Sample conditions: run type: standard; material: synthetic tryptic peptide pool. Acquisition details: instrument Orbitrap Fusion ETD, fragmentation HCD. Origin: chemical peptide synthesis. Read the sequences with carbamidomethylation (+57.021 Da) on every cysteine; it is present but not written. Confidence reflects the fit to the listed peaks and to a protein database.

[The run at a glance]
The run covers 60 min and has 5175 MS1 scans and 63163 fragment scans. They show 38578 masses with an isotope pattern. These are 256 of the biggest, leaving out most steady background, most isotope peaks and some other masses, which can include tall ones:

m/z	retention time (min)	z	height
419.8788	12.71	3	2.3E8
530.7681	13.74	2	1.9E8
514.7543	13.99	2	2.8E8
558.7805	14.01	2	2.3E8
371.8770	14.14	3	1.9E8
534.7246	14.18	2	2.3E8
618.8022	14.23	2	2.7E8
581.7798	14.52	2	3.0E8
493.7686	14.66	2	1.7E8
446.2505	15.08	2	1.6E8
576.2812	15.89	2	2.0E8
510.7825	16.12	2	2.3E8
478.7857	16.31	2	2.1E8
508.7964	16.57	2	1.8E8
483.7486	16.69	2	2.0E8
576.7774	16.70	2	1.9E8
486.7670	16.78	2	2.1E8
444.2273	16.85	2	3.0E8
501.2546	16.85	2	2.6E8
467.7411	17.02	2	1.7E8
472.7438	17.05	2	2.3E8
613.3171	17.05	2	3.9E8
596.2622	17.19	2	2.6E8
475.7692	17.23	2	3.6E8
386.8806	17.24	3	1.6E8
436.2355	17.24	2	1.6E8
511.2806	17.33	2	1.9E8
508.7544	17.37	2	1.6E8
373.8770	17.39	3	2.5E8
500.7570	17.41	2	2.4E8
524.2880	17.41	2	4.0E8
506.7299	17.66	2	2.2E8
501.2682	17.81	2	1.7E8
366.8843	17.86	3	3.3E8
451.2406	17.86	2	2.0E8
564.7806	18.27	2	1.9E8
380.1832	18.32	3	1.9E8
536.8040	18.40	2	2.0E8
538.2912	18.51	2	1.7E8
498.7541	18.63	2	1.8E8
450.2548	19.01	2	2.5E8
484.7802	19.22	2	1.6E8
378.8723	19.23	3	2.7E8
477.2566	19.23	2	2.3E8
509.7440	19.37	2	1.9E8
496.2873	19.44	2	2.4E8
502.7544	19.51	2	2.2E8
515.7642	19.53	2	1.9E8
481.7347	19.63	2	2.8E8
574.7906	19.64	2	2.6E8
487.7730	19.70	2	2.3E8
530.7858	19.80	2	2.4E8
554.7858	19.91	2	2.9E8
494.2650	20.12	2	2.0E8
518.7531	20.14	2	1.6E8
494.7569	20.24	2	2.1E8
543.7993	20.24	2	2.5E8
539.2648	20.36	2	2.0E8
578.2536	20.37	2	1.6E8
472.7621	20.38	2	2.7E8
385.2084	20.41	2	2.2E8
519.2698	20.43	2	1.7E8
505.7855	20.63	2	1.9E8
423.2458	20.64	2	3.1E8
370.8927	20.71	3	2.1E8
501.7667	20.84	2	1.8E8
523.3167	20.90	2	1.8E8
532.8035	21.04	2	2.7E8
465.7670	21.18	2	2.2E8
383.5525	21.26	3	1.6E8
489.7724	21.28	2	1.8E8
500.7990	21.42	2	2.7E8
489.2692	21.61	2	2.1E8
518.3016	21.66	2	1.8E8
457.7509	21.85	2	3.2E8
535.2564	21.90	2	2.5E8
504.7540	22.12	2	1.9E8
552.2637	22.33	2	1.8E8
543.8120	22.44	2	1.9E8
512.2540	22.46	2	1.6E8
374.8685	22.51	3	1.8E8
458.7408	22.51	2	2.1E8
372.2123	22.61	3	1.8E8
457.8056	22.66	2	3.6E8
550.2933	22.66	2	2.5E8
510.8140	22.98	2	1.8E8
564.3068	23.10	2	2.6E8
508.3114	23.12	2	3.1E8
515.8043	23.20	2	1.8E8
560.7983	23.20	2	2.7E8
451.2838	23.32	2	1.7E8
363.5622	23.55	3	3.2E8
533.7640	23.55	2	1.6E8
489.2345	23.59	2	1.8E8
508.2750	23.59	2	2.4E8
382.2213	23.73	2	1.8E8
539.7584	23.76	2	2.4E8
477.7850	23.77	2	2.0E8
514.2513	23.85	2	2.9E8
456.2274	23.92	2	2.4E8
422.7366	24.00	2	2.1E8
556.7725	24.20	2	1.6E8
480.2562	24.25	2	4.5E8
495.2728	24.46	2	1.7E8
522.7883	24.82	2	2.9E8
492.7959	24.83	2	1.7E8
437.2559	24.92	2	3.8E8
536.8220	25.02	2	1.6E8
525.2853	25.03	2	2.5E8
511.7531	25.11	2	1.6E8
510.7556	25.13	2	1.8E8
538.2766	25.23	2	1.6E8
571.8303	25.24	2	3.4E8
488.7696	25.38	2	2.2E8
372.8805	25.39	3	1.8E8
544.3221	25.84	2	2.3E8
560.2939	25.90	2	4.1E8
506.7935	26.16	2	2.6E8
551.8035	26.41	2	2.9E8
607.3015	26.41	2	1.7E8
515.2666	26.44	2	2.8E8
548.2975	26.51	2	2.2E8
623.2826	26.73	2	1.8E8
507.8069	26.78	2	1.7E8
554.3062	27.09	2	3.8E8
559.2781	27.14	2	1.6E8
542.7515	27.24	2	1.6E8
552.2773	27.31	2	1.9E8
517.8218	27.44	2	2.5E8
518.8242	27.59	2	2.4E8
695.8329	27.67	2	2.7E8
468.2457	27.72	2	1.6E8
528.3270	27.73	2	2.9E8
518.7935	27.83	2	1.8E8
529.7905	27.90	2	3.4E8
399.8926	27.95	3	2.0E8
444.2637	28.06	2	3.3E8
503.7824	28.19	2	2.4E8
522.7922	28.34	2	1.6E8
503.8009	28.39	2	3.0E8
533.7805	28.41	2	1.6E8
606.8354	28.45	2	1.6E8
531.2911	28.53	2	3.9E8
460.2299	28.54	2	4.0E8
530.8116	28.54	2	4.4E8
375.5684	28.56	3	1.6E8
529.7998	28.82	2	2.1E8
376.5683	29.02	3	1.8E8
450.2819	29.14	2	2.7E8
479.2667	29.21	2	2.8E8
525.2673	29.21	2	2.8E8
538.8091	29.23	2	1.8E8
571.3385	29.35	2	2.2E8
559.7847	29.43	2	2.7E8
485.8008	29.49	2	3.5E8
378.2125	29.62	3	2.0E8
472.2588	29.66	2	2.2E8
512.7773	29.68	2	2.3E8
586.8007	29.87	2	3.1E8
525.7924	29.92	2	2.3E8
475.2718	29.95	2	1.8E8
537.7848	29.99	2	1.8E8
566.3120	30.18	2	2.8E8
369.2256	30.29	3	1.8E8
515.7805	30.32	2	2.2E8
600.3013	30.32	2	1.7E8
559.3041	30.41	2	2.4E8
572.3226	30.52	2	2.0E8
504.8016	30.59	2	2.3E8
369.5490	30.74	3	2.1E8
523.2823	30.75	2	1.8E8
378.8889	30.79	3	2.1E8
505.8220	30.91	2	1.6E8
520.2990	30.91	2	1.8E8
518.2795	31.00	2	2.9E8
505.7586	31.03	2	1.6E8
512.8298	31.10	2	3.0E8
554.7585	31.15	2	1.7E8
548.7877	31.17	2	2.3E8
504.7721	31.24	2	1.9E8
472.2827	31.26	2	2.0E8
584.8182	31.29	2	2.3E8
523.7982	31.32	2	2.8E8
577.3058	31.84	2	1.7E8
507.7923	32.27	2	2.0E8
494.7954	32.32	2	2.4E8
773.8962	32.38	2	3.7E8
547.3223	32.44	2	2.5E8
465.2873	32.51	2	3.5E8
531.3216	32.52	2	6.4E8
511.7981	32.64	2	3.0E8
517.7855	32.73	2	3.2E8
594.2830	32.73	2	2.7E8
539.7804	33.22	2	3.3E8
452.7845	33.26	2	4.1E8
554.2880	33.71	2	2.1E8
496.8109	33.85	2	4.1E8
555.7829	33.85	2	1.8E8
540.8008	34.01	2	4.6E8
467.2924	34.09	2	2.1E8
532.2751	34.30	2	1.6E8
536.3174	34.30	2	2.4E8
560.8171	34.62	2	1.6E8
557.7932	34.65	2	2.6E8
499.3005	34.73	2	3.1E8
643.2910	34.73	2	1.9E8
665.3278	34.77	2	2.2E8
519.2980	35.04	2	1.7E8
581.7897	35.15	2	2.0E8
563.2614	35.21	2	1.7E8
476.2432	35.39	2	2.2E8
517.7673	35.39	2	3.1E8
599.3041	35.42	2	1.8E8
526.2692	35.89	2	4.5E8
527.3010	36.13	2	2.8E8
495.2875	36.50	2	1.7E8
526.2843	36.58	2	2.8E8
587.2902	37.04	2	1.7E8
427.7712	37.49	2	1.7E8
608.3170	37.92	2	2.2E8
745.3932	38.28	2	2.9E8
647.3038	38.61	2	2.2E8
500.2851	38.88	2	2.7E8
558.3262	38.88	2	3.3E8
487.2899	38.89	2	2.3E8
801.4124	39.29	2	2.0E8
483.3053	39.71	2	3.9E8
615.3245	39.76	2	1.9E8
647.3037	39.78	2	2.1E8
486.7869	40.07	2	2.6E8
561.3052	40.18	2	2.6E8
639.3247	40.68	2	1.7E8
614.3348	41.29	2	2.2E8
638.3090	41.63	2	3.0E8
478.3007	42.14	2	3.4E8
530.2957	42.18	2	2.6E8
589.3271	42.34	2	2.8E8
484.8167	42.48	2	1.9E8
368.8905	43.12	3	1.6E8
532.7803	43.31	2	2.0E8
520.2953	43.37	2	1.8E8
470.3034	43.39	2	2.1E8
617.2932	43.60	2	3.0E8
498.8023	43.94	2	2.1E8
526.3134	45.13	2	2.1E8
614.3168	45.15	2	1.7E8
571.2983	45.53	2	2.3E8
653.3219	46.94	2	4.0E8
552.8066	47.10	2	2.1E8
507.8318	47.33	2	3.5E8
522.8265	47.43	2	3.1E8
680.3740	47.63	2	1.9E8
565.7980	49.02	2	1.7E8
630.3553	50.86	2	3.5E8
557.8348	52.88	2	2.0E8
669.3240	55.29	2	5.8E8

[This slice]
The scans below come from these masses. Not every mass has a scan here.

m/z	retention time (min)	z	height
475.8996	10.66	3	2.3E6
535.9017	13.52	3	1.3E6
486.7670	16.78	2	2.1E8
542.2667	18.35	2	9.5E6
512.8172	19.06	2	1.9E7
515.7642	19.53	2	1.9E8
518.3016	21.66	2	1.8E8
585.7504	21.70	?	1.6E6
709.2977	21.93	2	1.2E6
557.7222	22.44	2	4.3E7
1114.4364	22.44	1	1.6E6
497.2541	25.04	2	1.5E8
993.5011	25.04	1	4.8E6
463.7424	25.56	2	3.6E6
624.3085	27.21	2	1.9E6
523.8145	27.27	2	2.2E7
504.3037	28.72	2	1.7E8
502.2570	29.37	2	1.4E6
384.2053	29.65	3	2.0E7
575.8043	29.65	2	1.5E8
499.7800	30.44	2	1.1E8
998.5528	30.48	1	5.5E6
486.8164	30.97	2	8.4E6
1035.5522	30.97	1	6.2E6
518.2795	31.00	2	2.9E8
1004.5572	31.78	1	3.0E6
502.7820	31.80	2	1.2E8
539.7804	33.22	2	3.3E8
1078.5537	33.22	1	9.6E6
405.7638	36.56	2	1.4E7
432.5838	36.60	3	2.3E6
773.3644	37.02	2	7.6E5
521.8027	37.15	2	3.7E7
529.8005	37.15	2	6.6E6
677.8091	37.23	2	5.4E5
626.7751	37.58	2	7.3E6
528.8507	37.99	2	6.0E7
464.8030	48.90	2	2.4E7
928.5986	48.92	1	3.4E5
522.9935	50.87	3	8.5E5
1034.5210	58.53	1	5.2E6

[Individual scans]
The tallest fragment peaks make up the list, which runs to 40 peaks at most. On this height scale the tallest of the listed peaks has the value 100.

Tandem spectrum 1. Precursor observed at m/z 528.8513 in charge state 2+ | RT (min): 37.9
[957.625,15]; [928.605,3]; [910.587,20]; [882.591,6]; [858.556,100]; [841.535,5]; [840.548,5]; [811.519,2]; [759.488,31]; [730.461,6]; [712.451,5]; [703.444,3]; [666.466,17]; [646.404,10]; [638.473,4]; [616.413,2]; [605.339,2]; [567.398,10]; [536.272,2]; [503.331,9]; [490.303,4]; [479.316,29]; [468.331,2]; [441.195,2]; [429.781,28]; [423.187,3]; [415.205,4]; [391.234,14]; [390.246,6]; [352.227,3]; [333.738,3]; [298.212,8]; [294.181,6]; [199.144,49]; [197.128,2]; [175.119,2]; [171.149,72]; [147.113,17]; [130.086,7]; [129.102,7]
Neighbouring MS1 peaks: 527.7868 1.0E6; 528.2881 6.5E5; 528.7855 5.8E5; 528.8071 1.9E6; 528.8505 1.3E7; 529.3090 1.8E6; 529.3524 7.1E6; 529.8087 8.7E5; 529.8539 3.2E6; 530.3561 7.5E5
Top hit: VVVLRVPFK (99%)
Matched peaks:
129.102 y1-H2O
130.086 y1-NH3
147.113 y1
171.149 a2
197.128 int(VP)
199.144 b2
294.181 y2
298.212 b3
333.738 b6++
391.234 y3
429.781 y7++
468.331 int(VVLR)
479.316 y8++
490.303 y4
567.398 b5
638.473 a6
646.404 y5
666.466 b6
759.488 y6
841.535 y7-NH3
858.556 y7
882.591 a8
910.587 b8
957.625 y8

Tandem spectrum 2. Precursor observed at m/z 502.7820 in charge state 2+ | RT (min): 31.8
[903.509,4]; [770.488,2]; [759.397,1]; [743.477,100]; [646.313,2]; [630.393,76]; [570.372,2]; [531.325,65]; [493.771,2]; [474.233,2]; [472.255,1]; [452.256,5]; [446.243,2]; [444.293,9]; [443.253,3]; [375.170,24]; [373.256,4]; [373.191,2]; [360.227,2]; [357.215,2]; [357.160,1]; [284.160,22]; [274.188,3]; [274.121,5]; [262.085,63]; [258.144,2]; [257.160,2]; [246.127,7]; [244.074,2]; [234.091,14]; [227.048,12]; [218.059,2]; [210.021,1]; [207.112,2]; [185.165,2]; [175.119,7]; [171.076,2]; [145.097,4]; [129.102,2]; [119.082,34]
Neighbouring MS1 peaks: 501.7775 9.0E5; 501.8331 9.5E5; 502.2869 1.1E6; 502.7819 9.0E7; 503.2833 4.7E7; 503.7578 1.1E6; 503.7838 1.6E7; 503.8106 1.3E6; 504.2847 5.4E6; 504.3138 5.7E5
Top hit: TCLVSAVVR (99%)
Matched peaks:
175.119 y1
234.091 a2
244.074 b2-H2O
246.127 int(CL-CO)
257.160 y2-NH3
258.144 int(VSA)
262.085 b2
274.121 int(CL)
274.188 y2
357.160 b3-H2O
357.215 int(VSAV)
373.191 int(CLV)
373.256 y3
375.170 b3
443.253 y8-H2O++
444.293 y4
446.243 a4
452.256 y8++
474.233 b4
493.771 precursor-H2O++
531.325 y5
630.393 y6
743.477 y7
903.509 y8

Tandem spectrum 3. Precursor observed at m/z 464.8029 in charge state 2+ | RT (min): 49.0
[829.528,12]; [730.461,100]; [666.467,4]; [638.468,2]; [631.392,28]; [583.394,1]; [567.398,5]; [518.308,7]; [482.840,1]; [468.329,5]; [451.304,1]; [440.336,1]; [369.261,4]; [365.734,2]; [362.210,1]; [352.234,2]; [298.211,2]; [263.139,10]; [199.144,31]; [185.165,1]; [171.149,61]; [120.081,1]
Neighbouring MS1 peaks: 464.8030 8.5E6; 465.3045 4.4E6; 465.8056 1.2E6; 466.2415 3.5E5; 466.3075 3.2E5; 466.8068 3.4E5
Compared with scan 1, this peptide measures about 128.10 Da lighter. The peaks in common include scan 1's b2, b3, b5 and b6. Shifted by that mass: that scan's y3 to 263.139 (y2 here), y4 to 362.210 (y3 here), y5 to 518.308 (y4 here), y6 to 631.392 (y5 here), y7 to 730.461 (y6 here).
Top hit: VVVLRVPF (99%)
Matched peaks:
120.081 F immonium
171.149 a2
199.144 b2
263.139 y2
298.211 b3
362.210 y3
365.734 y6++
369.261 int(VLR)
468.329 int(VVLR)
518.308 y4
567.398 b5
631.392 y5
638.468 a6
666.467 b6
730.461 y6
829.528 y7

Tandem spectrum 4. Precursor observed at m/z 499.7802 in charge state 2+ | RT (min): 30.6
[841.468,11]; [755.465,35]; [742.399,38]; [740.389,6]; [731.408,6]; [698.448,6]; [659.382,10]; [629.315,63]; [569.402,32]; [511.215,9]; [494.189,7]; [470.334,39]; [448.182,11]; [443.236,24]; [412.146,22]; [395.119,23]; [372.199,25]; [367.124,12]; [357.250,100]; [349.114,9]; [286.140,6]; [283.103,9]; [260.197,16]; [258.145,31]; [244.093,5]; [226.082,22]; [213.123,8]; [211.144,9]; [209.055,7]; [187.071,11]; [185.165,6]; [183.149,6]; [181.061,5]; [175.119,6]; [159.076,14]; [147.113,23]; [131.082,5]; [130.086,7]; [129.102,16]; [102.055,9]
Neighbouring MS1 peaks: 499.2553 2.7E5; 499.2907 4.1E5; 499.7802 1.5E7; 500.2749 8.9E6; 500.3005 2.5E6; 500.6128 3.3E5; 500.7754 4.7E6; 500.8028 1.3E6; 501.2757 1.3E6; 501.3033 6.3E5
Top hit: ENGEVLPLK (99%)
Matched peaks:
102.055 a1
129.102 y1-H2O
130.086 y1-NH3
147.113 y1
159.076 int(GE-CO)
183.149 int(LP-CO)
187.071 int(GE)
211.144 int(LP)
226.082 b2-H2O
244.093 b2
260.197 y2
283.103 b3-H2O
286.140 int(GEV)
357.250 y3
412.146 b4-H2O
470.334 y4
511.215 b5-H2O
569.402 y5
698.448 y6
755.465 y7

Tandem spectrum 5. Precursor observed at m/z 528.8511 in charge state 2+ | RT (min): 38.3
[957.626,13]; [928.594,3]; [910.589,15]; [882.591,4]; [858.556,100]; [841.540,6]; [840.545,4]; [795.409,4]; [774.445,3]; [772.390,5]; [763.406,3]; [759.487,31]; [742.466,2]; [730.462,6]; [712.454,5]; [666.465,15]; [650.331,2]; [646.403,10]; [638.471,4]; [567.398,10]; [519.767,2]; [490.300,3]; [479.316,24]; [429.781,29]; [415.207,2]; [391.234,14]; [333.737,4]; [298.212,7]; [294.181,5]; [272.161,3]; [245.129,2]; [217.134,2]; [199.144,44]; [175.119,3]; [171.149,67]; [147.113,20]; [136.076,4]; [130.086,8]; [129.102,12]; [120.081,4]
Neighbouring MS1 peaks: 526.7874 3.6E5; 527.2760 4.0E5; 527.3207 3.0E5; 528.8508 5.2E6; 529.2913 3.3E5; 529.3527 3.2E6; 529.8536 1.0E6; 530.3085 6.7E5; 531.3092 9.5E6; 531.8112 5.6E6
The same precursor as scan 1 and at about the same time. The peaks in common include that scan's y3, y4, y5, y6, y7, y7++, y8 and y8++.
Top hit: VVVLRVPFK (99%)
Matched peaks:
120.081 F immonium
129.102 y1-H2O
130.086 y1-NH3
147.113 y1
171.149 a2
199.144 b2
217.134 int(PF-CO)
245.129 int(PF)
294.181 y2
298.212 b3
333.737 b6++
391.234 y3
429.781 y7++
479.316 y8++
490.300 y4
567.398 b5
638.471 a6
646.403 y5
666.465 b6
742.466 y6-NH3
759.487 y6
858.556 y7
882.591 a8
910.589 b8
957.626 y8

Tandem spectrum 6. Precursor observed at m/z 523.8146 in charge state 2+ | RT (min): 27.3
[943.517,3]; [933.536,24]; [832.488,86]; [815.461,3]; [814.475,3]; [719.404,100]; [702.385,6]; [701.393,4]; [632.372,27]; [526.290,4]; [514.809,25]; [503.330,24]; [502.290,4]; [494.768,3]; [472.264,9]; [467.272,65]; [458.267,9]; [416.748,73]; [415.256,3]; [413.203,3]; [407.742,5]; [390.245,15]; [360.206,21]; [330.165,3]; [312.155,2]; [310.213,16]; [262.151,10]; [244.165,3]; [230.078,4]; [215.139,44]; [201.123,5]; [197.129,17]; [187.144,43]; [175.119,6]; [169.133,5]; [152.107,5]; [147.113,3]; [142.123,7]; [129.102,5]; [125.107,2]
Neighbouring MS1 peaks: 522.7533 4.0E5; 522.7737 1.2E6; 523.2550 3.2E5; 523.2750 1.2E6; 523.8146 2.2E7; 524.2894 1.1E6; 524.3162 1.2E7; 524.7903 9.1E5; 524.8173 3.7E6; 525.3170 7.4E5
Top hit: LTLSELKSR (99%)
Matched peaks:
175.119 y1
187.144 a2
197.129 b2-H2O
201.123 int(LS)
215.139 b2
262.151 y2
310.213 b3-H2O
312.155 int(LSE-H2O)
330.165 int(LSE)
360.206 y6++
390.245 y3
407.742 y7-H2O++
415.256 b4
416.748 y7++
458.267 y8-H2O++
467.272 y8++
503.330 y4
514.809 precursor-H2O++
526.290 b5-H2O
632.372 y5
701.393 y6-H2O
719.404 y6
814.475 y7-H2O
815.461 y7-NH3
832.488 y7
933.536 y8

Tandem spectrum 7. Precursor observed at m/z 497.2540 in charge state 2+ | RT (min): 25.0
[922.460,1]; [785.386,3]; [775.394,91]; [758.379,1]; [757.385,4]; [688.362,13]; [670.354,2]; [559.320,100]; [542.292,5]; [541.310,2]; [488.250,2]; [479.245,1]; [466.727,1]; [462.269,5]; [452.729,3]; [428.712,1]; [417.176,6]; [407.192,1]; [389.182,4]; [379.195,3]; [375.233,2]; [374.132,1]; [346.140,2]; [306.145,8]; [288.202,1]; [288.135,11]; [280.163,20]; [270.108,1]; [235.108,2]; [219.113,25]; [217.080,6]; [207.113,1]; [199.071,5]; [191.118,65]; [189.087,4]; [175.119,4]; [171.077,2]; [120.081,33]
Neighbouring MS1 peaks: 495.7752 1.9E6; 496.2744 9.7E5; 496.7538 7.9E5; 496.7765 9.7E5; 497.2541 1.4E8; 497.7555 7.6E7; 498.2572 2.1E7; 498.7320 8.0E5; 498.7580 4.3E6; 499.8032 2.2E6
Top hit: AFSEPSSLR (99%)
Matched peaks:
120.081 F immonium
175.119 y1
189.087 int(SE-CO)
191.118 a2
199.071 int(SE-H2O)
207.113 int(FS-CO)
217.080 int(SE)
219.113 b2
235.108 int(FS)
280.163 y5++
288.135 b3-H2O
288.202 y2
306.145 b3
375.233 y3
379.195 y7-H2O++
417.176 b4-H2O
452.729 y8-H2O++
462.269 y4
488.250 precursor-H2O++
541.310 y5-H2O
542.292 y5-NH3
559.320 y5
670.354 y6-H2O
688.362 y6
757.385 y7-H2O
758.379 y7-H2O 13C
775.394 y7
922.460 y8

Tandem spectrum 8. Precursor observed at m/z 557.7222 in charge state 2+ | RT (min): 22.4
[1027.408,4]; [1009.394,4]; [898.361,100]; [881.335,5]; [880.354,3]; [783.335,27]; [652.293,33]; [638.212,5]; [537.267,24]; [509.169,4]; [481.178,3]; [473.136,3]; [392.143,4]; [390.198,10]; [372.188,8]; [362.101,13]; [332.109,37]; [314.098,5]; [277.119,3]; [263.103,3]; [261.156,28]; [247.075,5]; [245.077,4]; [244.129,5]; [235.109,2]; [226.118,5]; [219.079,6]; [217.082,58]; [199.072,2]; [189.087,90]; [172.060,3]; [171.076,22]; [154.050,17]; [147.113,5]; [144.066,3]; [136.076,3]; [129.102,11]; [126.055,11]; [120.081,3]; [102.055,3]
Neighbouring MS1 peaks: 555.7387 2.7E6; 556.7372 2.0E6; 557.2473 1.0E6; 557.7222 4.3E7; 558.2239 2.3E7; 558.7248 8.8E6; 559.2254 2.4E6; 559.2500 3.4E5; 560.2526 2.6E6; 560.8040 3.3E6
Top hit: SEDMDFENK (99%)
Matched peaks:
102.055 E immonium
120.081 F immonium
129.102 y1-H2O
147.113 y1
189.087 a2
199.072 b2-H2O
217.082 b2
219.079 int(DM-CO)
235.109 int(DF-CO)
244.129 y2-NH3
245.077 int(ED)
247.075 int(DM)
261.156 y2
263.103 int(DF)
277.119 int(FE)
314.098 b3-H2O
332.109 b3
362.101 int(DMD)
372.188 y3-H2O
390.198 y3
392.143 int(DFE)
509.169 int(DMDF)
537.267 y4
652.293 y5
783.335 y6
880.354 y7-H2O
881.335 y7-NH3
898.361 y7
1009.394 y8-H2O
1027.408 y8

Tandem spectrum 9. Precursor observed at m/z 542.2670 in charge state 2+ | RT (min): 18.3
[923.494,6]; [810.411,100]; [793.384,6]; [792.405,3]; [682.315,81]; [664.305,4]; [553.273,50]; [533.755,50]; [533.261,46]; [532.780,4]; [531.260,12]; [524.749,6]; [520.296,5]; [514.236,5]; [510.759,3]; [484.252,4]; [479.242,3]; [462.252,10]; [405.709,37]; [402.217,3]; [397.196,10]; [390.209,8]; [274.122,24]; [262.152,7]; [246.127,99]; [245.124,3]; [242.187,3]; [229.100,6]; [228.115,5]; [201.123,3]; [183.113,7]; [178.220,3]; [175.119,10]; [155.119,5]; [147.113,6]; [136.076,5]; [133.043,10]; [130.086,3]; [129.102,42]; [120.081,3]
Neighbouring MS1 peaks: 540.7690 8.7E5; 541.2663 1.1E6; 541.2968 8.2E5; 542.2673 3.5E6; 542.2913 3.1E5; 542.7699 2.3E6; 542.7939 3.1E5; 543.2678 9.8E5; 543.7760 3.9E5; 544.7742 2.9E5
Top hit: CLKEYQSR (99%)
Matched peaks:
133.043 a1
136.076 Y immonium
175.119 y1
242.187 int(LK)
245.124 y2-NH3
246.127 a2
262.152 y2
274.122 b2
390.209 y3
397.196 y6-NH3++
402.217 b3
405.709 y6++
462.252 y7++
514.236 b4-NH3
531.260 b4
533.261 precursor-H2O++
533.755 precursor-NH3++
553.273 y4
664.305 y5-H2O
682.315 y5
792.405 y6-H2O
793.384 y6-NH3
810.411 y6
923.494 y7

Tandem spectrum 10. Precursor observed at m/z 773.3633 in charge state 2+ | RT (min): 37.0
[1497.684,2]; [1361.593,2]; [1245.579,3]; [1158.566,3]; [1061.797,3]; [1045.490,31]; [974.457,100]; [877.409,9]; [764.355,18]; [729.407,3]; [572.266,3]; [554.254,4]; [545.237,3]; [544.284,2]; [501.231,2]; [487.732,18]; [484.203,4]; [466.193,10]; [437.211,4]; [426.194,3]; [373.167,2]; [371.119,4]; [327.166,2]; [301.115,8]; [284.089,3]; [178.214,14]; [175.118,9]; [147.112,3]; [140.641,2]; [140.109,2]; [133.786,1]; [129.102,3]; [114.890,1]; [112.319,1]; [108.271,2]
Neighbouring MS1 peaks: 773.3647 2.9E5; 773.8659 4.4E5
Top hit: QGDSLAPPEVDFDR (99%)
Matched peaks:
175.118 y1
284.089 b3-NH3
301.115 b3
371.119 b4-NH3
373.167 int(GDSL)
437.211 y3
484.203 b5-NH3
487.732 y8++
501.231 b5
554.254 b6-H2O
572.266 b6
764.355 precursor-H2O++
877.409 y7
974.457 y8
1045.490 y9
1158.566 y10
1245.579 y11

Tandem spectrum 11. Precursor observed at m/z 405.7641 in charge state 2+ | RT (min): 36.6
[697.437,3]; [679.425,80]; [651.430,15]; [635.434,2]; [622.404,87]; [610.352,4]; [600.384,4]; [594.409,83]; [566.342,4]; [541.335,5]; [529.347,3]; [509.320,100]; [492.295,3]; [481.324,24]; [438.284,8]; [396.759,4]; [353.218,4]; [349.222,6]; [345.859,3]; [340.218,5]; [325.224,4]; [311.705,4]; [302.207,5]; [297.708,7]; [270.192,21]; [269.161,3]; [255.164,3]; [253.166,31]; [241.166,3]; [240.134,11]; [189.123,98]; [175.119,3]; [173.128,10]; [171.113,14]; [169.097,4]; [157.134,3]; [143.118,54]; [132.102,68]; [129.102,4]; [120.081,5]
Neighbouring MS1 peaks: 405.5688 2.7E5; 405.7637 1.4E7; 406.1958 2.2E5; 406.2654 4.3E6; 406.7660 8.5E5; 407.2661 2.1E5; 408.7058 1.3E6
Top hit: LRPAALGL (99%)
Matched peaks:
132.102 y1
169.097 int(PA)
171.113 y2-H2O
189.123 y2
240.134 int(PAA)
253.166 b2-NH3
255.164 b5++
270.192 b2
302.207 y3
311.705 b6++
340.218 b7++
349.222 y7++
353.218 int(PAAL)
396.759 precursor-H2O++
438.284 b4
481.324 a5
492.295 b5-NH3
509.320 b5
541.335 y6
594.409 a6
622.404 b6
651.430 a7
679.425 b7
697.437 y7

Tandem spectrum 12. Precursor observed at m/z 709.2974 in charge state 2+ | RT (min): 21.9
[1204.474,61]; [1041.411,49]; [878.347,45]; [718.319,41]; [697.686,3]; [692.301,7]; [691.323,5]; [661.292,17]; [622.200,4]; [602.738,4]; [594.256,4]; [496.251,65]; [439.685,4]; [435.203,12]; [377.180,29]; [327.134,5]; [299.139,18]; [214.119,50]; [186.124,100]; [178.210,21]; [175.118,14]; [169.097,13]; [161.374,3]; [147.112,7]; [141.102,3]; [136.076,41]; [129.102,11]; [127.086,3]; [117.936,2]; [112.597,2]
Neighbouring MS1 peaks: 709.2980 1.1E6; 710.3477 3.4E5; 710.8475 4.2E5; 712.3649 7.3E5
Top hit: NVYYCGPECQK (99%)
Matched peaks:
129.102 y1-H2O
136.076 Y immonium
147.112 y1
186.124 a2
214.119 b2
299.139 int(YY-CO)
327.134 int(YY)
377.180 b3
435.203 y3
602.738 y9++
661.292 y5
718.319 y6
878.347 y7
1041.411 y8
1204.474 y9

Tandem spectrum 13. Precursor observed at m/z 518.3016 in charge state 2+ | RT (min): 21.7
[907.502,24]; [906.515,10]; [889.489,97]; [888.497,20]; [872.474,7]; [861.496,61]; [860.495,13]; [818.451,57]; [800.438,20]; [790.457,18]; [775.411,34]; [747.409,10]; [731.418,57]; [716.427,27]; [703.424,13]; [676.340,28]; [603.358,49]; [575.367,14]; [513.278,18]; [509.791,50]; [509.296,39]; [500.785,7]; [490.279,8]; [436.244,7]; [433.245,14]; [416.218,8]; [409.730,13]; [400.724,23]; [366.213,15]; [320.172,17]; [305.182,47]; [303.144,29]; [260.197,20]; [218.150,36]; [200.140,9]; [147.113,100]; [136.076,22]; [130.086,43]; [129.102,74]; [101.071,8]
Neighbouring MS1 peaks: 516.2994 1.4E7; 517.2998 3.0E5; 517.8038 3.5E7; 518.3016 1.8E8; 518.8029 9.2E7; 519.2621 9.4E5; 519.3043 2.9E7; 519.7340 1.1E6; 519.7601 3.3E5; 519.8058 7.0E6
Top hit: YRIGIQSAK (99%)
Matched peaks:
101.071 Q immonium
129.102 y1-H2O
130.086 y1-NH3
136.076 Y immonium
147.113 y1
200.140 y2-H2O
218.150 y2
303.144 b2-NH3
305.182 y3
320.172 b2
366.213 b6++
400.724 b7-H2O++
409.730 b7++
436.244 b8-H2O++
490.279 b4
509.296 precursor-H2O++
509.791 precursor-NH3++
575.367 a5
603.358 b5
703.424 a6
716.427 y7
731.418 b6
790.457 a7
800.438 b7-H2O
818.451 b7
861.496 a8
889.489 b8

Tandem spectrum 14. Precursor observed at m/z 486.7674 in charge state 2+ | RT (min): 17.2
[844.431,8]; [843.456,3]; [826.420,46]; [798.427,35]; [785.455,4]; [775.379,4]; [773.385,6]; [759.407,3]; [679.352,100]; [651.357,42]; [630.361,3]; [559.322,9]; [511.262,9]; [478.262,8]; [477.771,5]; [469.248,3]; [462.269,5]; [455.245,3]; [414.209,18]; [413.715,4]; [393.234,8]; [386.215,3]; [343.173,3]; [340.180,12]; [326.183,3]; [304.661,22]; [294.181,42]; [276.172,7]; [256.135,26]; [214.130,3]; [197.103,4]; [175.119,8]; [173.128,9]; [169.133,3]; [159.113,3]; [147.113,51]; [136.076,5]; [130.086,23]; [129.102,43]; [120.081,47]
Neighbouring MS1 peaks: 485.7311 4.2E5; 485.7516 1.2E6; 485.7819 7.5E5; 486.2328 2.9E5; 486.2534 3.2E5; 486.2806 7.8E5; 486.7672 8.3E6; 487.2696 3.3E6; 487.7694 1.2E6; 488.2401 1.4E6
Top hit: GREAPPAFK (99%)
Matched peaks:
120.081 F immonium
129.102 y1-H2O
130.086 y1-NH3
147.113 y1
197.103 b2-NH3
214.130 b2
256.135 b5++
276.172 y2-H2O
294.181 y2
304.661 b6++
340.180 b7++
343.173 b3
386.215 a4
413.715 b8++
414.209 b4
462.269 y4
511.262 b5
559.322 y5
630.361 y6
651.357 a7
679.352 b7
759.407 y7
798.427 a8
826.420 b8

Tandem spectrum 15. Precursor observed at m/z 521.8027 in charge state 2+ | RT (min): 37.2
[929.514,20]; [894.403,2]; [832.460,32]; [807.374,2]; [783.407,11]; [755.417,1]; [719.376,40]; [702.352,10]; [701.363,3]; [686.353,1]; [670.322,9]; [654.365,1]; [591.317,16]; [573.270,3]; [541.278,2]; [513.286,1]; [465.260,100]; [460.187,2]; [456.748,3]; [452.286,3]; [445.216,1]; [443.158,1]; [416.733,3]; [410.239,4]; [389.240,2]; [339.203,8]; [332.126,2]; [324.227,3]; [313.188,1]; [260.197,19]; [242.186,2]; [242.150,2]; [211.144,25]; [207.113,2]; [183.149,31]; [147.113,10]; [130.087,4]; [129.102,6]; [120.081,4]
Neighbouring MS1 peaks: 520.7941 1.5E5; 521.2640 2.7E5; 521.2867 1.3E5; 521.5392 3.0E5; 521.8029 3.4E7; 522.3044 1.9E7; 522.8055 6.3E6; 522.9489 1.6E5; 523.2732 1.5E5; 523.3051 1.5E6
Top hit: LPIQAMEIK (99%)
Matched peaks:
129.102 y1-H2O
130.087 y1-NH3
147.113 y1
183.149 a2
211.144 b2
242.150 int(IQ)
242.186 y2-H2O
260.197 y2
313.188 int(IQA)
324.227 b3
332.126 int(AME)
339.203 int(PIQ)
389.240 y3
410.239 int(PIQA)
416.733 y7++
445.216 int(AMEI)
452.286 b4
456.748 y8-NH3++
460.187 int(QAME)
465.260 y8++
513.286 precursor-NH3++
541.278 int(PIQAM)
591.317 y5
654.365 b6
670.322 int(PIQAME)
701.363 y6-H2O
702.352 y6-NH3
719.376 y6
755.417 a7
783.407 b7
832.460 y7
929.514 y8

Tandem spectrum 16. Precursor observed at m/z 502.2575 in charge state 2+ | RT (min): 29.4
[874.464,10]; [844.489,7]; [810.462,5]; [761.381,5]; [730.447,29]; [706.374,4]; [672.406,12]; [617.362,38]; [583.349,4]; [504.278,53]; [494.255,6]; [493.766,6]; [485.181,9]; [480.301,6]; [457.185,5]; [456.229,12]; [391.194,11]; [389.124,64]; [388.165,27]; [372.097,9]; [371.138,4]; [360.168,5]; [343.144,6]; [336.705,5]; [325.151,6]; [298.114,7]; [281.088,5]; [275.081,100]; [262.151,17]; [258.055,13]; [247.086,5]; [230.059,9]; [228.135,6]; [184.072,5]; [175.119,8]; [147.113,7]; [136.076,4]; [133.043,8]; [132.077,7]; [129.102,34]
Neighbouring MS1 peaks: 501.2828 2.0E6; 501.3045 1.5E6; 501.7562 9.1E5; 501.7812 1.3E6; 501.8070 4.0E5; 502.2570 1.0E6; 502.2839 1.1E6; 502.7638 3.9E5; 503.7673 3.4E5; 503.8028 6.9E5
Top hit: not identified

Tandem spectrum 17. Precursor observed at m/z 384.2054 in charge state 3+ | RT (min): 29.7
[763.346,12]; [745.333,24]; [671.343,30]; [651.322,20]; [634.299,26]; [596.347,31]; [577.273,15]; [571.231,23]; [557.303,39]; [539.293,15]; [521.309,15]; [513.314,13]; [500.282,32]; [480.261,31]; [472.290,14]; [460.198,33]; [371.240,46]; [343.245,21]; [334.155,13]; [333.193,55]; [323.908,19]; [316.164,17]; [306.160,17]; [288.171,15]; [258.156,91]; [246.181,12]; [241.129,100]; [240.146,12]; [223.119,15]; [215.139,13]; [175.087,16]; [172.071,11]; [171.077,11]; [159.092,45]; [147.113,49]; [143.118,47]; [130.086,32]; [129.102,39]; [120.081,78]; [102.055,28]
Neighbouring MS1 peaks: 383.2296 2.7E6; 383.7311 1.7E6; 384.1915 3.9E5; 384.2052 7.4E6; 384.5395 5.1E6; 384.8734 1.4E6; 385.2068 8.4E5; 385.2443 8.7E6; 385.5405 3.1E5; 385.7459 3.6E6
Top hit: TRLEGNFWK (99%)
Matched peaks:
102.055 E immonium
120.081 F immonium
129.102 y1-H2O
130.086 y1-NH3
147.113 y1
159.092 W immonium
172.071 int(GN)
240.146 b2-H2O
241.129 b2-NH3
258.156 b2
306.160 int(FW-CO)
316.164 y2-NH3
333.193 y2
334.155 int(FW)
343.245 a3
371.240 b3
472.290 a4
480.261 y3
500.282 b4
539.293 b5-H2O
557.303 b5
577.273 y4-NH3
634.299 y5-NH3
651.322 y5
671.343 b6
763.346 y6-NH3

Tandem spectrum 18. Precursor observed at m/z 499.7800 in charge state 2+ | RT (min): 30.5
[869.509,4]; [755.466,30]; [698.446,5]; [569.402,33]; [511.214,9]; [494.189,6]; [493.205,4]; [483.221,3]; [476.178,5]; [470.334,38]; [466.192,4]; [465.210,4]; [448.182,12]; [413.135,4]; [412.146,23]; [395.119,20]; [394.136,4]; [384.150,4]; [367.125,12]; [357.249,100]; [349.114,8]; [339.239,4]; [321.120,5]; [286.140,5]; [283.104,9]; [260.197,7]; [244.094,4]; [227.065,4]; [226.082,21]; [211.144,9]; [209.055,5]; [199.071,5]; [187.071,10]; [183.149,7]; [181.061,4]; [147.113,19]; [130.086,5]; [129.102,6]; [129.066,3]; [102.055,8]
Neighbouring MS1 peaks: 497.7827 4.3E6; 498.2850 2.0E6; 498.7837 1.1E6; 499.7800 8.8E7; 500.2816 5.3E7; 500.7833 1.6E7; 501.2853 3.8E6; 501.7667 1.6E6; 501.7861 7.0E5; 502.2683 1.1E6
The same precursor as scan 4 and at about the same time. The peaks in common include that scan's b2, y1, y2, y3, y4, y5, y6 and y7.
Top hit: ENGEVLPLK (99%)
Matched peaks:
102.055 a1
129.102 y1-H2O
130.086 y1-NH3
147.113 y1
183.149 int(LP-CO)
187.071 int(GE)
211.144 int(LP)
226.082 b2-H2O
227.065 b2-NH3
244.094 b2
260.197 y2
283.104 b3-H2O
286.140 int(GEV)
339.239 y3-H2O
357.249 y3
412.146 b4-H2O
470.334 y4
511.214 b5-H2O
569.402 y5
698.446 y6
755.466 y7
869.509 y8

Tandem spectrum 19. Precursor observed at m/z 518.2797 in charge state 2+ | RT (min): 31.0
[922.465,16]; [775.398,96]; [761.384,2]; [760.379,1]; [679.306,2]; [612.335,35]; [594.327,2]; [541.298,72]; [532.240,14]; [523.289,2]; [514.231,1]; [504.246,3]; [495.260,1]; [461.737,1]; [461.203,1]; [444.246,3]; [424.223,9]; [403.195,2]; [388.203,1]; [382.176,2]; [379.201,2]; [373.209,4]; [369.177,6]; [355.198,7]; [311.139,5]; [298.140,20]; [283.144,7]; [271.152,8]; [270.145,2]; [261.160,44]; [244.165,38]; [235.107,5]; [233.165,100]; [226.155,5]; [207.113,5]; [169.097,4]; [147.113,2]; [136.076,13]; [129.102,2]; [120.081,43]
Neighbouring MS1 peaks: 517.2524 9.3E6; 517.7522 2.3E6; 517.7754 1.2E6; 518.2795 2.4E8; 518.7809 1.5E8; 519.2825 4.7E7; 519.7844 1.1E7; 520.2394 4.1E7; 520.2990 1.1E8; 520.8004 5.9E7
Top hit: LFYAPAEPK (99%)
Matched peaks:
120.081 F immonium
129.102 y1-H2O
136.076 Y immonium
147.113 y1
169.097 int(AP)
207.113 int(YA-CO)
226.155 y2-H2O
233.165 a2
235.107 int(YA)
244.165 y2
261.160 b2
271.152 y5++
283.144 int(FY-CO)
298.140 int(PAE)
311.139 int(FY)
355.198 y3-H2O
369.177 int(APAE)
373.209 y3
379.201 y7-H2O++
382.176 int(FYA)
388.203 y7++
403.195 int(YAPA)
424.223 b3
444.246 y4
461.737 y8++
495.260 b4
523.289 y5-H2O
541.298 y5
594.327 y6-H2O
612.335 y6
775.398 y7
922.465 y8

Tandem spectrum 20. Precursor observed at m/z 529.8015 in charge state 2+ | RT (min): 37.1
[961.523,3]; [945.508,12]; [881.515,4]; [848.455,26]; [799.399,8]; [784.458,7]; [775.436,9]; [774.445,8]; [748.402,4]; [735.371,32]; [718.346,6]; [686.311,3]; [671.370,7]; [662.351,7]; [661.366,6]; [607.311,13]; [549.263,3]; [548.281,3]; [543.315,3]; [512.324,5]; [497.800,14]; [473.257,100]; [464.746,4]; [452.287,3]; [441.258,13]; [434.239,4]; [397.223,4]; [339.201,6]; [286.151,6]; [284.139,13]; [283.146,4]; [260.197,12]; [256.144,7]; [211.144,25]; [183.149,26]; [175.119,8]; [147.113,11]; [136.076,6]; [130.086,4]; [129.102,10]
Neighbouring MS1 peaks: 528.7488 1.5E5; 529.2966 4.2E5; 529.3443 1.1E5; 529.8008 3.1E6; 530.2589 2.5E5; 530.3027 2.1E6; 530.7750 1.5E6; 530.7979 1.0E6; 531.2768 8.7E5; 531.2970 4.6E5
Against scan 15, this peptide measures about 16.00 Da heavier. Shared peaks include scan 15's b2, b4, y1 and y2. Shifted by that mass: scan 15's b7 to 799.399, y5 to 607.311, y6 to 735.371, y7 to 848.455, y8 to 945.508.
Top hit: LPIQAM(+15.99)EIK (99%)
Matched peaks:
129.102 y1-H2O
130.086 y1-NH3
147.113 y1
183.149 a2
211.144 b2
260.197 y2
339.201 int(PIQ)
441.258 y8-CH4SO++
452.287 b4
464.746 y8-NH3++
473.257 y8++
497.800 precursor-CH4SO++
543.315 y5-CH4SO
607.311 y5
671.370 y6-CH4SO
686.311 int(PIQAM(+15.99)E)
718.346 y6-NH3
735.371 y6
784.458 y7-CH4SO
799.399 b7
848.455 y7
881.515 y8-CH4SO
945.508 y8

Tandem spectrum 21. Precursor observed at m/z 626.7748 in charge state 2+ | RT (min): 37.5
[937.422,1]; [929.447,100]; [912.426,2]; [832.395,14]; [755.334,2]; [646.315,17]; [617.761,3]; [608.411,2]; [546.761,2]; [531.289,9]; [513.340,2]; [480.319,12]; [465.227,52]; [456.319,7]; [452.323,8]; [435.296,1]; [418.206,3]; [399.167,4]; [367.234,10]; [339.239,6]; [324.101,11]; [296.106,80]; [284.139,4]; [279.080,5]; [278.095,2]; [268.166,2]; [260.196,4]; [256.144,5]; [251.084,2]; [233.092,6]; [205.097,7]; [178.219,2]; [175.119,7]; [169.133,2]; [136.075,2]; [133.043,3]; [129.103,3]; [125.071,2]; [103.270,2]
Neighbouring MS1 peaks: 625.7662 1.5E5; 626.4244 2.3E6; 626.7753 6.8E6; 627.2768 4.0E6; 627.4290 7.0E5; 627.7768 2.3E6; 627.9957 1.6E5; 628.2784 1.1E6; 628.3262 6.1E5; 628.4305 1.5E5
Top hit: CYPWDLQDR (99%)
Matched peaks:
133.043 a1
136.075 Y immonium
175.119 y1
256.144 int(PW-CO)
284.139 int(PW)
296.106 a2
324.101 b2
399.167 int(PWD)
418.206 y3
465.227 y7++
531.289 y4
546.761 y8++
646.315 y5
755.334 int(PWDLQD)
832.395 y6
912.426 y7-NH3
929.447 y7

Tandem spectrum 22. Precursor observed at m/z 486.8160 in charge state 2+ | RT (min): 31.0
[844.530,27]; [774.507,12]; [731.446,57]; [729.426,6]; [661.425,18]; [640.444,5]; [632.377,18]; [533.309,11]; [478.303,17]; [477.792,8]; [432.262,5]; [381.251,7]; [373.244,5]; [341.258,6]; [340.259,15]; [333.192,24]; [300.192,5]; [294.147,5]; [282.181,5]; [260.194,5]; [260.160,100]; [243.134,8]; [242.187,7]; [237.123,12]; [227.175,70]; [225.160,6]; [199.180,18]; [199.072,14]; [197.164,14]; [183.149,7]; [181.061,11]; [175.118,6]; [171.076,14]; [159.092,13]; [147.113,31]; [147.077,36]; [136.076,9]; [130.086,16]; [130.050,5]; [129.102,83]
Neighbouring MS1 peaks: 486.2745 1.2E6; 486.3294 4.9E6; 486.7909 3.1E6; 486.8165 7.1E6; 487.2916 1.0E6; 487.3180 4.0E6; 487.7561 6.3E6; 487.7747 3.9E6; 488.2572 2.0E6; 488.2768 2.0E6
Top hit: KIVVTVWK (99%)
Matched peaks:
129.102 y1-H2O
130.086 y1-NH3
147.113 y1
159.092 W immonium
225.160 b2-NH3
242.187 b2
282.181 int(VVT-H2O)
300.192 int(VVT)
333.192 y2
341.258 b3
432.262 y3
478.303 precursor-NH3++
533.309 y4
632.377 y5
640.444 b6
731.446 y6
844.530 y7

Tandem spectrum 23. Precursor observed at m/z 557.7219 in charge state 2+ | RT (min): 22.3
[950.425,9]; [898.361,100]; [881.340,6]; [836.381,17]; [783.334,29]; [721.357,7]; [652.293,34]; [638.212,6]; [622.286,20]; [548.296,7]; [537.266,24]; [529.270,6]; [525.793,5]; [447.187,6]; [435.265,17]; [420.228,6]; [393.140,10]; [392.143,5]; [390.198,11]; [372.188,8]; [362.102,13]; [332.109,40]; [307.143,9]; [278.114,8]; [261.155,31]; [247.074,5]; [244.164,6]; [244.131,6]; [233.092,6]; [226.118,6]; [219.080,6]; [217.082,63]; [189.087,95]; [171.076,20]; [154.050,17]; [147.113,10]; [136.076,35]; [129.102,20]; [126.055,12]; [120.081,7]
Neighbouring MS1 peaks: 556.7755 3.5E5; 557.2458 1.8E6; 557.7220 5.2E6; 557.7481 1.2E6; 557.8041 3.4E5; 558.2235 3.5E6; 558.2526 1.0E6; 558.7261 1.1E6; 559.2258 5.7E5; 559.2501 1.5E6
The same precursor as scan 8 and at about the same time. Recurring here: that scan's b3, y1, y2, y3, y4, y5, y6 and y7.
Top hit: SEDMDFENK (99%)
Matched peaks:
120.081 F immonium
129.102 y1-H2O
147.113 y1
189.087 a2
217.082 b2
219.080 int(DM-CO)
244.131 y2-NH3
247.074 int(DM)
261.155 y2
332.109 b3
362.102 int(DMD)
372.188 y3-H2O
390.198 y3
392.143 int(DFE)
537.266 y4
652.293 y5
783.334 y6
881.340 y7-NH3
898.361 y7
Apparently also in the isolation window: YNDVSDLCK, charge 2, m/z 557.25; its peaks: b2 278.114, y2 307.143, b3 393.140, y3 420.228, y5 622.286, y6 721.357, y7 836.381, y8 950.425

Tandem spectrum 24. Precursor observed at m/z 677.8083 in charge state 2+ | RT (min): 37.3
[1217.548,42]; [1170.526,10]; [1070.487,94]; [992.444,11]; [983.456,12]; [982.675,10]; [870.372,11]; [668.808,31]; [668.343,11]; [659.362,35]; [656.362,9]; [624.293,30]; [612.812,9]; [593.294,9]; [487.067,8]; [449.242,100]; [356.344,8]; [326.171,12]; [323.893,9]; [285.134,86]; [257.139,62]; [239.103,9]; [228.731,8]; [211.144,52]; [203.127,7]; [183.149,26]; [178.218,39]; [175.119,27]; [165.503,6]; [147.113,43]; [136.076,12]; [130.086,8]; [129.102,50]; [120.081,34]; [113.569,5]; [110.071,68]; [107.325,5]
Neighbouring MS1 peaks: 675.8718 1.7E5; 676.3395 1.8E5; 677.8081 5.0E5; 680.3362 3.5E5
Top hit: HFSIMDFNSEK (99%)
Matched peaks:
110.071 H immonium
120.081 F immonium
129.102 y1-H2O
130.086 y1-NH3
147.113 y1
257.139 a2
285.134 b2
624.293 y5
668.808 precursor-H2O++
870.372 y7
983.456 y8
992.444 b8
1070.487 y9
1217.548 y10

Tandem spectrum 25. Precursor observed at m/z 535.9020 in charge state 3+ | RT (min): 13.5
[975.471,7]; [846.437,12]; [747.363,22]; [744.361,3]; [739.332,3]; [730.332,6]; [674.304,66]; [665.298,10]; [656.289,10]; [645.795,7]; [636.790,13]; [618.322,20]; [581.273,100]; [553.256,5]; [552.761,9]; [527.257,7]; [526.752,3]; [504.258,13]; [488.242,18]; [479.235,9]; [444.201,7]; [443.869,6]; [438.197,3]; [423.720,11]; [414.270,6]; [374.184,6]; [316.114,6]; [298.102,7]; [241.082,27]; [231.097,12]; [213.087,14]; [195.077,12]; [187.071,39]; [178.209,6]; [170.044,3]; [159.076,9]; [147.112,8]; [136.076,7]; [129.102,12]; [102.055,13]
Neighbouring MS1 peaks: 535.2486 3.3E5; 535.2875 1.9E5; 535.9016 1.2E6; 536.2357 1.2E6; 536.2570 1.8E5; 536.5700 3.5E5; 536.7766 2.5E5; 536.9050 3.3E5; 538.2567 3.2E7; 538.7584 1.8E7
Top hit: EEGEGEEVEGEREK (99%)
Matched peaks:
102.055 a1
129.102 y1-H2O
147.112 y1
159.076 int(EG-CO)
187.071 int(EG)
231.097 a2
241.082 b2-H2O
298.102 b3-H2O
316.114 b3
374.184 y6++
423.720 y7++
479.235 y8-H2O++
488.242 y8++
552.761 y9++
553.256 y9++ 13C
581.273 y10++
618.322 y5
636.790 y11-H2O++
645.795 y11++
665.298 y12-H2O++
674.304 y12++
730.332 y6-NH3
747.363 y6
846.437 y7
975.471 y8

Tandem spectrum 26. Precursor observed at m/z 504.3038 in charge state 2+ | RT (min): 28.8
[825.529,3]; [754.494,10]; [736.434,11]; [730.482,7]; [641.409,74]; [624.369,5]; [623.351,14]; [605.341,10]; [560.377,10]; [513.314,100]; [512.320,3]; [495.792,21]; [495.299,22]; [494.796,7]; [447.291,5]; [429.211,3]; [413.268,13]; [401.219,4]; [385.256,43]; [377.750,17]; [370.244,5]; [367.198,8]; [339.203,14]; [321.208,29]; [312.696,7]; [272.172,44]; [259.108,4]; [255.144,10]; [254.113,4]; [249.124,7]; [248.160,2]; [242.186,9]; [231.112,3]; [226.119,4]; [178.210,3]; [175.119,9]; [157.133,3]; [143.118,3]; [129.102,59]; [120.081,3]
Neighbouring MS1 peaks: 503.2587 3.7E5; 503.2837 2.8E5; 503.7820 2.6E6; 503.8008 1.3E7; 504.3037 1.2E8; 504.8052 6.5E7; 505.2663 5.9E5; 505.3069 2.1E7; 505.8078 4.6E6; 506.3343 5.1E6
Top hit: (-17.03)-QAALKQLPR (99%)
Matched peaks:
175.119 y1
226.119 a3
242.186 int(LK)
254.113 b3
255.144 y2-NH3
272.172 y2
312.696 y5-NH3++
321.208 y5++
339.203 a4
367.198 b4
370.244 int(LKQ)
377.750 y6++
385.256 y3
413.268 y7++
495.299 y4-H2O
495.792 precursor-NH3++
513.314 y4
605.341 b6-H2O
623.351 b6
641.409 y5
736.434 b7
754.494 y6
825.529 y7

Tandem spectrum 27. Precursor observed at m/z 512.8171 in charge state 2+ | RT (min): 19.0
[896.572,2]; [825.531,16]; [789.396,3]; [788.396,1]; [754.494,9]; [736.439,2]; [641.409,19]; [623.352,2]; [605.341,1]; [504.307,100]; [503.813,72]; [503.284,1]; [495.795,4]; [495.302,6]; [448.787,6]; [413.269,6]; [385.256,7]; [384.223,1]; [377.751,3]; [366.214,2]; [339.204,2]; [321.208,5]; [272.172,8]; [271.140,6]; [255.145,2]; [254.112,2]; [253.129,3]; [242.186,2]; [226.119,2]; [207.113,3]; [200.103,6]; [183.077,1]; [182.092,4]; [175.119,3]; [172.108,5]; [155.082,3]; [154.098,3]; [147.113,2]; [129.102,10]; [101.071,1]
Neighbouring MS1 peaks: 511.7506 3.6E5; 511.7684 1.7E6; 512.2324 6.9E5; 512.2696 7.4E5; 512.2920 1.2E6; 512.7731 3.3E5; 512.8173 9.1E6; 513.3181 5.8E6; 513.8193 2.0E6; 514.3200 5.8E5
Compared with scan 26, the neutral mass is about 17.03 Da heavier. The peaks in common include scan 26's y2, y3, y5, y5++, y6, y6++, y7 and y7++. Moved by the same mass: scan 26's b3 to 271.140, b4 to 384.223.
Top hit: QAALKQLPR (99%)
Matched peaks:
101.071 a1
172.108 a2
175.119 y1
182.092 b2-H2O
183.077 b2-NH3
200.103 b2
242.186 int(LK)
253.129 b3-H2O
254.112 b3-NH3
255.145 y2-NH3
271.140 b3
272.172 y2
321.208 y5++
339.204 int(QLP)
366.214 b4-H2O
377.751 y6++
384.223 b4
385.256 y3
413.269 y7++
448.787 y8++
495.302 y4-H2O
503.813 precursor-H2O++
504.307 precursor-NH3++
623.352 b6-NH3
641.409 y5
736.439 b7-NH3
754.494 y6
825.531 y7
896.572 y8

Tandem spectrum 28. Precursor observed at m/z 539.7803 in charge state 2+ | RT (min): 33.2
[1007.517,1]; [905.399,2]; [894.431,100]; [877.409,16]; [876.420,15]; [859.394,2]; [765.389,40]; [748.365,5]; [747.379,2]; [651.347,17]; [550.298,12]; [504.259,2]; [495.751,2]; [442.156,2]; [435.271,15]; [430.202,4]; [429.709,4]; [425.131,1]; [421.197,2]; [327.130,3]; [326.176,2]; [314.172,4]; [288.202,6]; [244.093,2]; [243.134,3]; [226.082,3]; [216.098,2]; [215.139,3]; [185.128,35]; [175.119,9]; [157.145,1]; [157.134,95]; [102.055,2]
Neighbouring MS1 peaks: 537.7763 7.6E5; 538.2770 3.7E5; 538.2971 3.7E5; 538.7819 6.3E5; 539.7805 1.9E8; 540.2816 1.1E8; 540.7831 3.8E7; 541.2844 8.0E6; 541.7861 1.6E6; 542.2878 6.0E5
Top hit: AIENTDFLR (99%)
Matched peaks:
102.055 E immonium
157.134 a2
175.119 y1
185.128 b2
215.139 int(IE-CO)
216.098 int(NT)
226.082 int(EN-H2O)
243.134 int(IE)
244.093 int(EN)
288.202 y2
314.172 b3
326.176 y5++
435.271 y3
495.751 y8-NH3++
504.259 y8++
550.298 y4
651.347 y5
747.379 y6-H2O
748.365 y6-NH3
765.389 y6
876.420 y7-H2O
877.409 y7-NH3
894.431 y7
1007.517 y8

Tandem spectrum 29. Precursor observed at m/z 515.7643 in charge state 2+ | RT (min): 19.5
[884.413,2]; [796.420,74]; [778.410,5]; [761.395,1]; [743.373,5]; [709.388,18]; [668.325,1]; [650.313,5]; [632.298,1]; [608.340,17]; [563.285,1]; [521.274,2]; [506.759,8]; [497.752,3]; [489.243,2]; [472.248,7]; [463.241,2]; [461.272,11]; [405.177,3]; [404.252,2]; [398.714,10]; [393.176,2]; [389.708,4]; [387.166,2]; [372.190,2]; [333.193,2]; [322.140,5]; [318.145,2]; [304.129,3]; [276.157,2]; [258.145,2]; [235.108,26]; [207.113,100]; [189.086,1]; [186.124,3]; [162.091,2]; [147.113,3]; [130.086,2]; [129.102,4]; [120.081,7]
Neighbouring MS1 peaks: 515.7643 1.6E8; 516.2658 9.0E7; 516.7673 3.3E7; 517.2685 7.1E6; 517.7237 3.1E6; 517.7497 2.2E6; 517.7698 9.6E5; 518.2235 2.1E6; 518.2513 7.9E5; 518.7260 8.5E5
Top hit: SFSTFGKEK (99%)
Matched peaks:
120.081 F immonium
129.102 y1-H2O
130.086 y1-NH3
147.113 y1
186.124 int(GK)
189.086 int(ST)
207.113 a2
235.108 b2
258.145 y2-H2O
276.157 y2
304.129 b3-H2O
322.140 b3
333.193 int(FGK)
389.708 y7-H2O++
393.176 int(STFG)
398.714 y7++
404.252 y3
405.177 b4-H2O
461.272 y4
463.241 y8-H2O++
472.248 y8++
506.759 precursor-H2O++
608.340 y5
709.388 y6
778.410 y7-H2O
796.420 y7
884.413 b8

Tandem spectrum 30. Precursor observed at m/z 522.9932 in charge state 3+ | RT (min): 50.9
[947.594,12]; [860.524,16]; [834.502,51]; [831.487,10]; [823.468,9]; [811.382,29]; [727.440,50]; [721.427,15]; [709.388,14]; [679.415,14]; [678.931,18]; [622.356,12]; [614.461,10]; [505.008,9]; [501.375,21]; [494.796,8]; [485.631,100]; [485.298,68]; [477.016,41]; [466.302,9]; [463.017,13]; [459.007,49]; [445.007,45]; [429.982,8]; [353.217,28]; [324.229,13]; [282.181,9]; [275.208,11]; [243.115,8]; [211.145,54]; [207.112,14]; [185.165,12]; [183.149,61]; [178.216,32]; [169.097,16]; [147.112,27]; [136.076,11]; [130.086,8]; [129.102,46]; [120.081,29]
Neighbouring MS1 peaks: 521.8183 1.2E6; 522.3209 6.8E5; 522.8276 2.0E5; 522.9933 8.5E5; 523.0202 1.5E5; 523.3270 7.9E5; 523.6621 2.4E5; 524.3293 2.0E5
Top hit: IPAIALQDMLLLKK (99%)
Matched peaks:
129.102 y1-H2O
130.086 y1-NH3
147.112 y1
183.149 a2
211.145 b2
275.208 y2
282.181 b3
353.217 int(PAIA)
466.302 b5
485.298 y13+++
485.631 y13+++ 13C
494.796 y8++
501.375 y4
614.461 y5
727.440 y13++
860.524 y7

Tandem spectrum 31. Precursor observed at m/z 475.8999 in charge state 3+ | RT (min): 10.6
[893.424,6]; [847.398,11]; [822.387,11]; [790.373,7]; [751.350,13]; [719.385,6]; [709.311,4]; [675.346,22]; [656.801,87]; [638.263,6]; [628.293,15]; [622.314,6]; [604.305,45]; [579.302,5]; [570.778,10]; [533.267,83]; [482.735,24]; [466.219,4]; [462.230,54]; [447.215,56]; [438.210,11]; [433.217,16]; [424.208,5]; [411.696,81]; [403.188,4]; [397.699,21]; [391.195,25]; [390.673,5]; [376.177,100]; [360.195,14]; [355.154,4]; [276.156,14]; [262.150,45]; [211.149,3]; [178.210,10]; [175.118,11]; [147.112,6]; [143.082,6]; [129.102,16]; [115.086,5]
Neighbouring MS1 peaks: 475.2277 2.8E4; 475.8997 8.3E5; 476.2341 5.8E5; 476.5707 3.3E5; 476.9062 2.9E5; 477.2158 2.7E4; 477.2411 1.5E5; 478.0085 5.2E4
Top hit: LGDRHGDAAAAESR (99%)
Matched peaks:
115.086 int(AA-CO)
143.082 int(AA)
175.118 y1
262.150 y2
376.177 b7++
391.195 y3
403.188 b8-NH3++
411.696 b8++
438.210 b9-H2O++
447.215 b9++
462.230 y4
466.219 int(GDRH)
482.735 b10++
533.267 y5
570.778 y11++
579.302 b5
604.305 y6
628.293 y12++
656.801 y13++
675.346 y7
751.350 b7
790.373 y8
822.387 b8
847.398 y9
893.424 b9

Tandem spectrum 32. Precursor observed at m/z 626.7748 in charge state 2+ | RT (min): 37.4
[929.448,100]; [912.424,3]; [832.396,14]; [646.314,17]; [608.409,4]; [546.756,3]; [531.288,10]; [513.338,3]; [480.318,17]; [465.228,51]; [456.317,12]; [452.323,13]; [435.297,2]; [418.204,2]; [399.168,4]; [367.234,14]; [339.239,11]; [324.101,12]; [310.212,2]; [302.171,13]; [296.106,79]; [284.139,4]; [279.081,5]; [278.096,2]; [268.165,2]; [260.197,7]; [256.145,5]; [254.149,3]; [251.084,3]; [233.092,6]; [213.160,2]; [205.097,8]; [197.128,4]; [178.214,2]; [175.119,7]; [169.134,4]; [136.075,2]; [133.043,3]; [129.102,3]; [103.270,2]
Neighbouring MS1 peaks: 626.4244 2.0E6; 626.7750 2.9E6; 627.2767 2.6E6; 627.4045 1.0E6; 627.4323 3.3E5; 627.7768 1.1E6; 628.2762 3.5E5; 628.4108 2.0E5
The same precursor as scan 21 and at about the same time. Shared peaks include scan 21's y1, y3, y4, y5, y6, y7, y7++ and y8++.
Top hit: CYPWDLQDR (99%)
Matched peaks:
133.043 a1
136.075 Y immonium
175.119 y1
256.145 int(PW-CO)
284.139 int(PW)
296.106 a2
324.101 b2
399.168 int(PWD)
418.204 y3
465.228 y7++
531.288 y4
546.756 y8++
646.314 y5
832.396 y6
912.424 y7-NH3
929.448 y7

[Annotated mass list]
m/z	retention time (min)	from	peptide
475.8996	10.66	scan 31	LGDRHGDAAAAESR
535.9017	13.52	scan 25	EEGEGEEVEGEREK
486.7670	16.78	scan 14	GREAPPAFK
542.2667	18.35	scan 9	CLKEYQSR
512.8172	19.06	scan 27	QAALKQLPR
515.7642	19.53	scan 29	SFSTFGKEK
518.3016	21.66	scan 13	YRIGIQSAK
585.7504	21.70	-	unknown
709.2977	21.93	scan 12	NVYYCGPECQK
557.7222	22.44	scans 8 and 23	SEDMDFENK
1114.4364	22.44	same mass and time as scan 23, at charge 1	SEDMDFENK
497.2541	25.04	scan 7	AFSEPSSLR
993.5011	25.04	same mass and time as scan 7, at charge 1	AFSEPSSLR
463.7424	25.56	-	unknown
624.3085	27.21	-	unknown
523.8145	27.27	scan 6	LTLSELKSR
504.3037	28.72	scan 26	(-17.03)-QAALKQLPR
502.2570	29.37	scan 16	unknown
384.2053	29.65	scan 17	TRLEGNFWK
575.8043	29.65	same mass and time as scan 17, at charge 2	TRLEGNFWK
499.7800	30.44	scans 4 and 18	ENGEVLPLK
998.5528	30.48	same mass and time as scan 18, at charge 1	ENGEVLPLK
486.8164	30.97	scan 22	KIVVTVWK
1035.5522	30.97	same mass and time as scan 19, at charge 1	LFYAPAEPK
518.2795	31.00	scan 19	LFYAPAEPK
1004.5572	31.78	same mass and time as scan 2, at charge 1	TCLVSAVVR
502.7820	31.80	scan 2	TCLVSAVVR
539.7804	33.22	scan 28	AIENTDFLR
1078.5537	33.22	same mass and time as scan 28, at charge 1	AIENTDFLR
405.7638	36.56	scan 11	LRPAALGL
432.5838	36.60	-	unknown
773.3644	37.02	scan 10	QGDSLAPPEVDFDR
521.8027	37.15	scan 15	LPIQAMEIK
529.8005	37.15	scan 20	LPIQAM(+15.99)EIK
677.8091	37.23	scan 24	HFSIMDFNSEK
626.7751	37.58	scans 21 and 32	CYPWDLQDR
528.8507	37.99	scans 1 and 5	VVVLRVPFK
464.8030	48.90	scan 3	VVVLRVPF
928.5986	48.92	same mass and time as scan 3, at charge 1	VVVLRVPF
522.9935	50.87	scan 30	IPAIALQDMLLLKK
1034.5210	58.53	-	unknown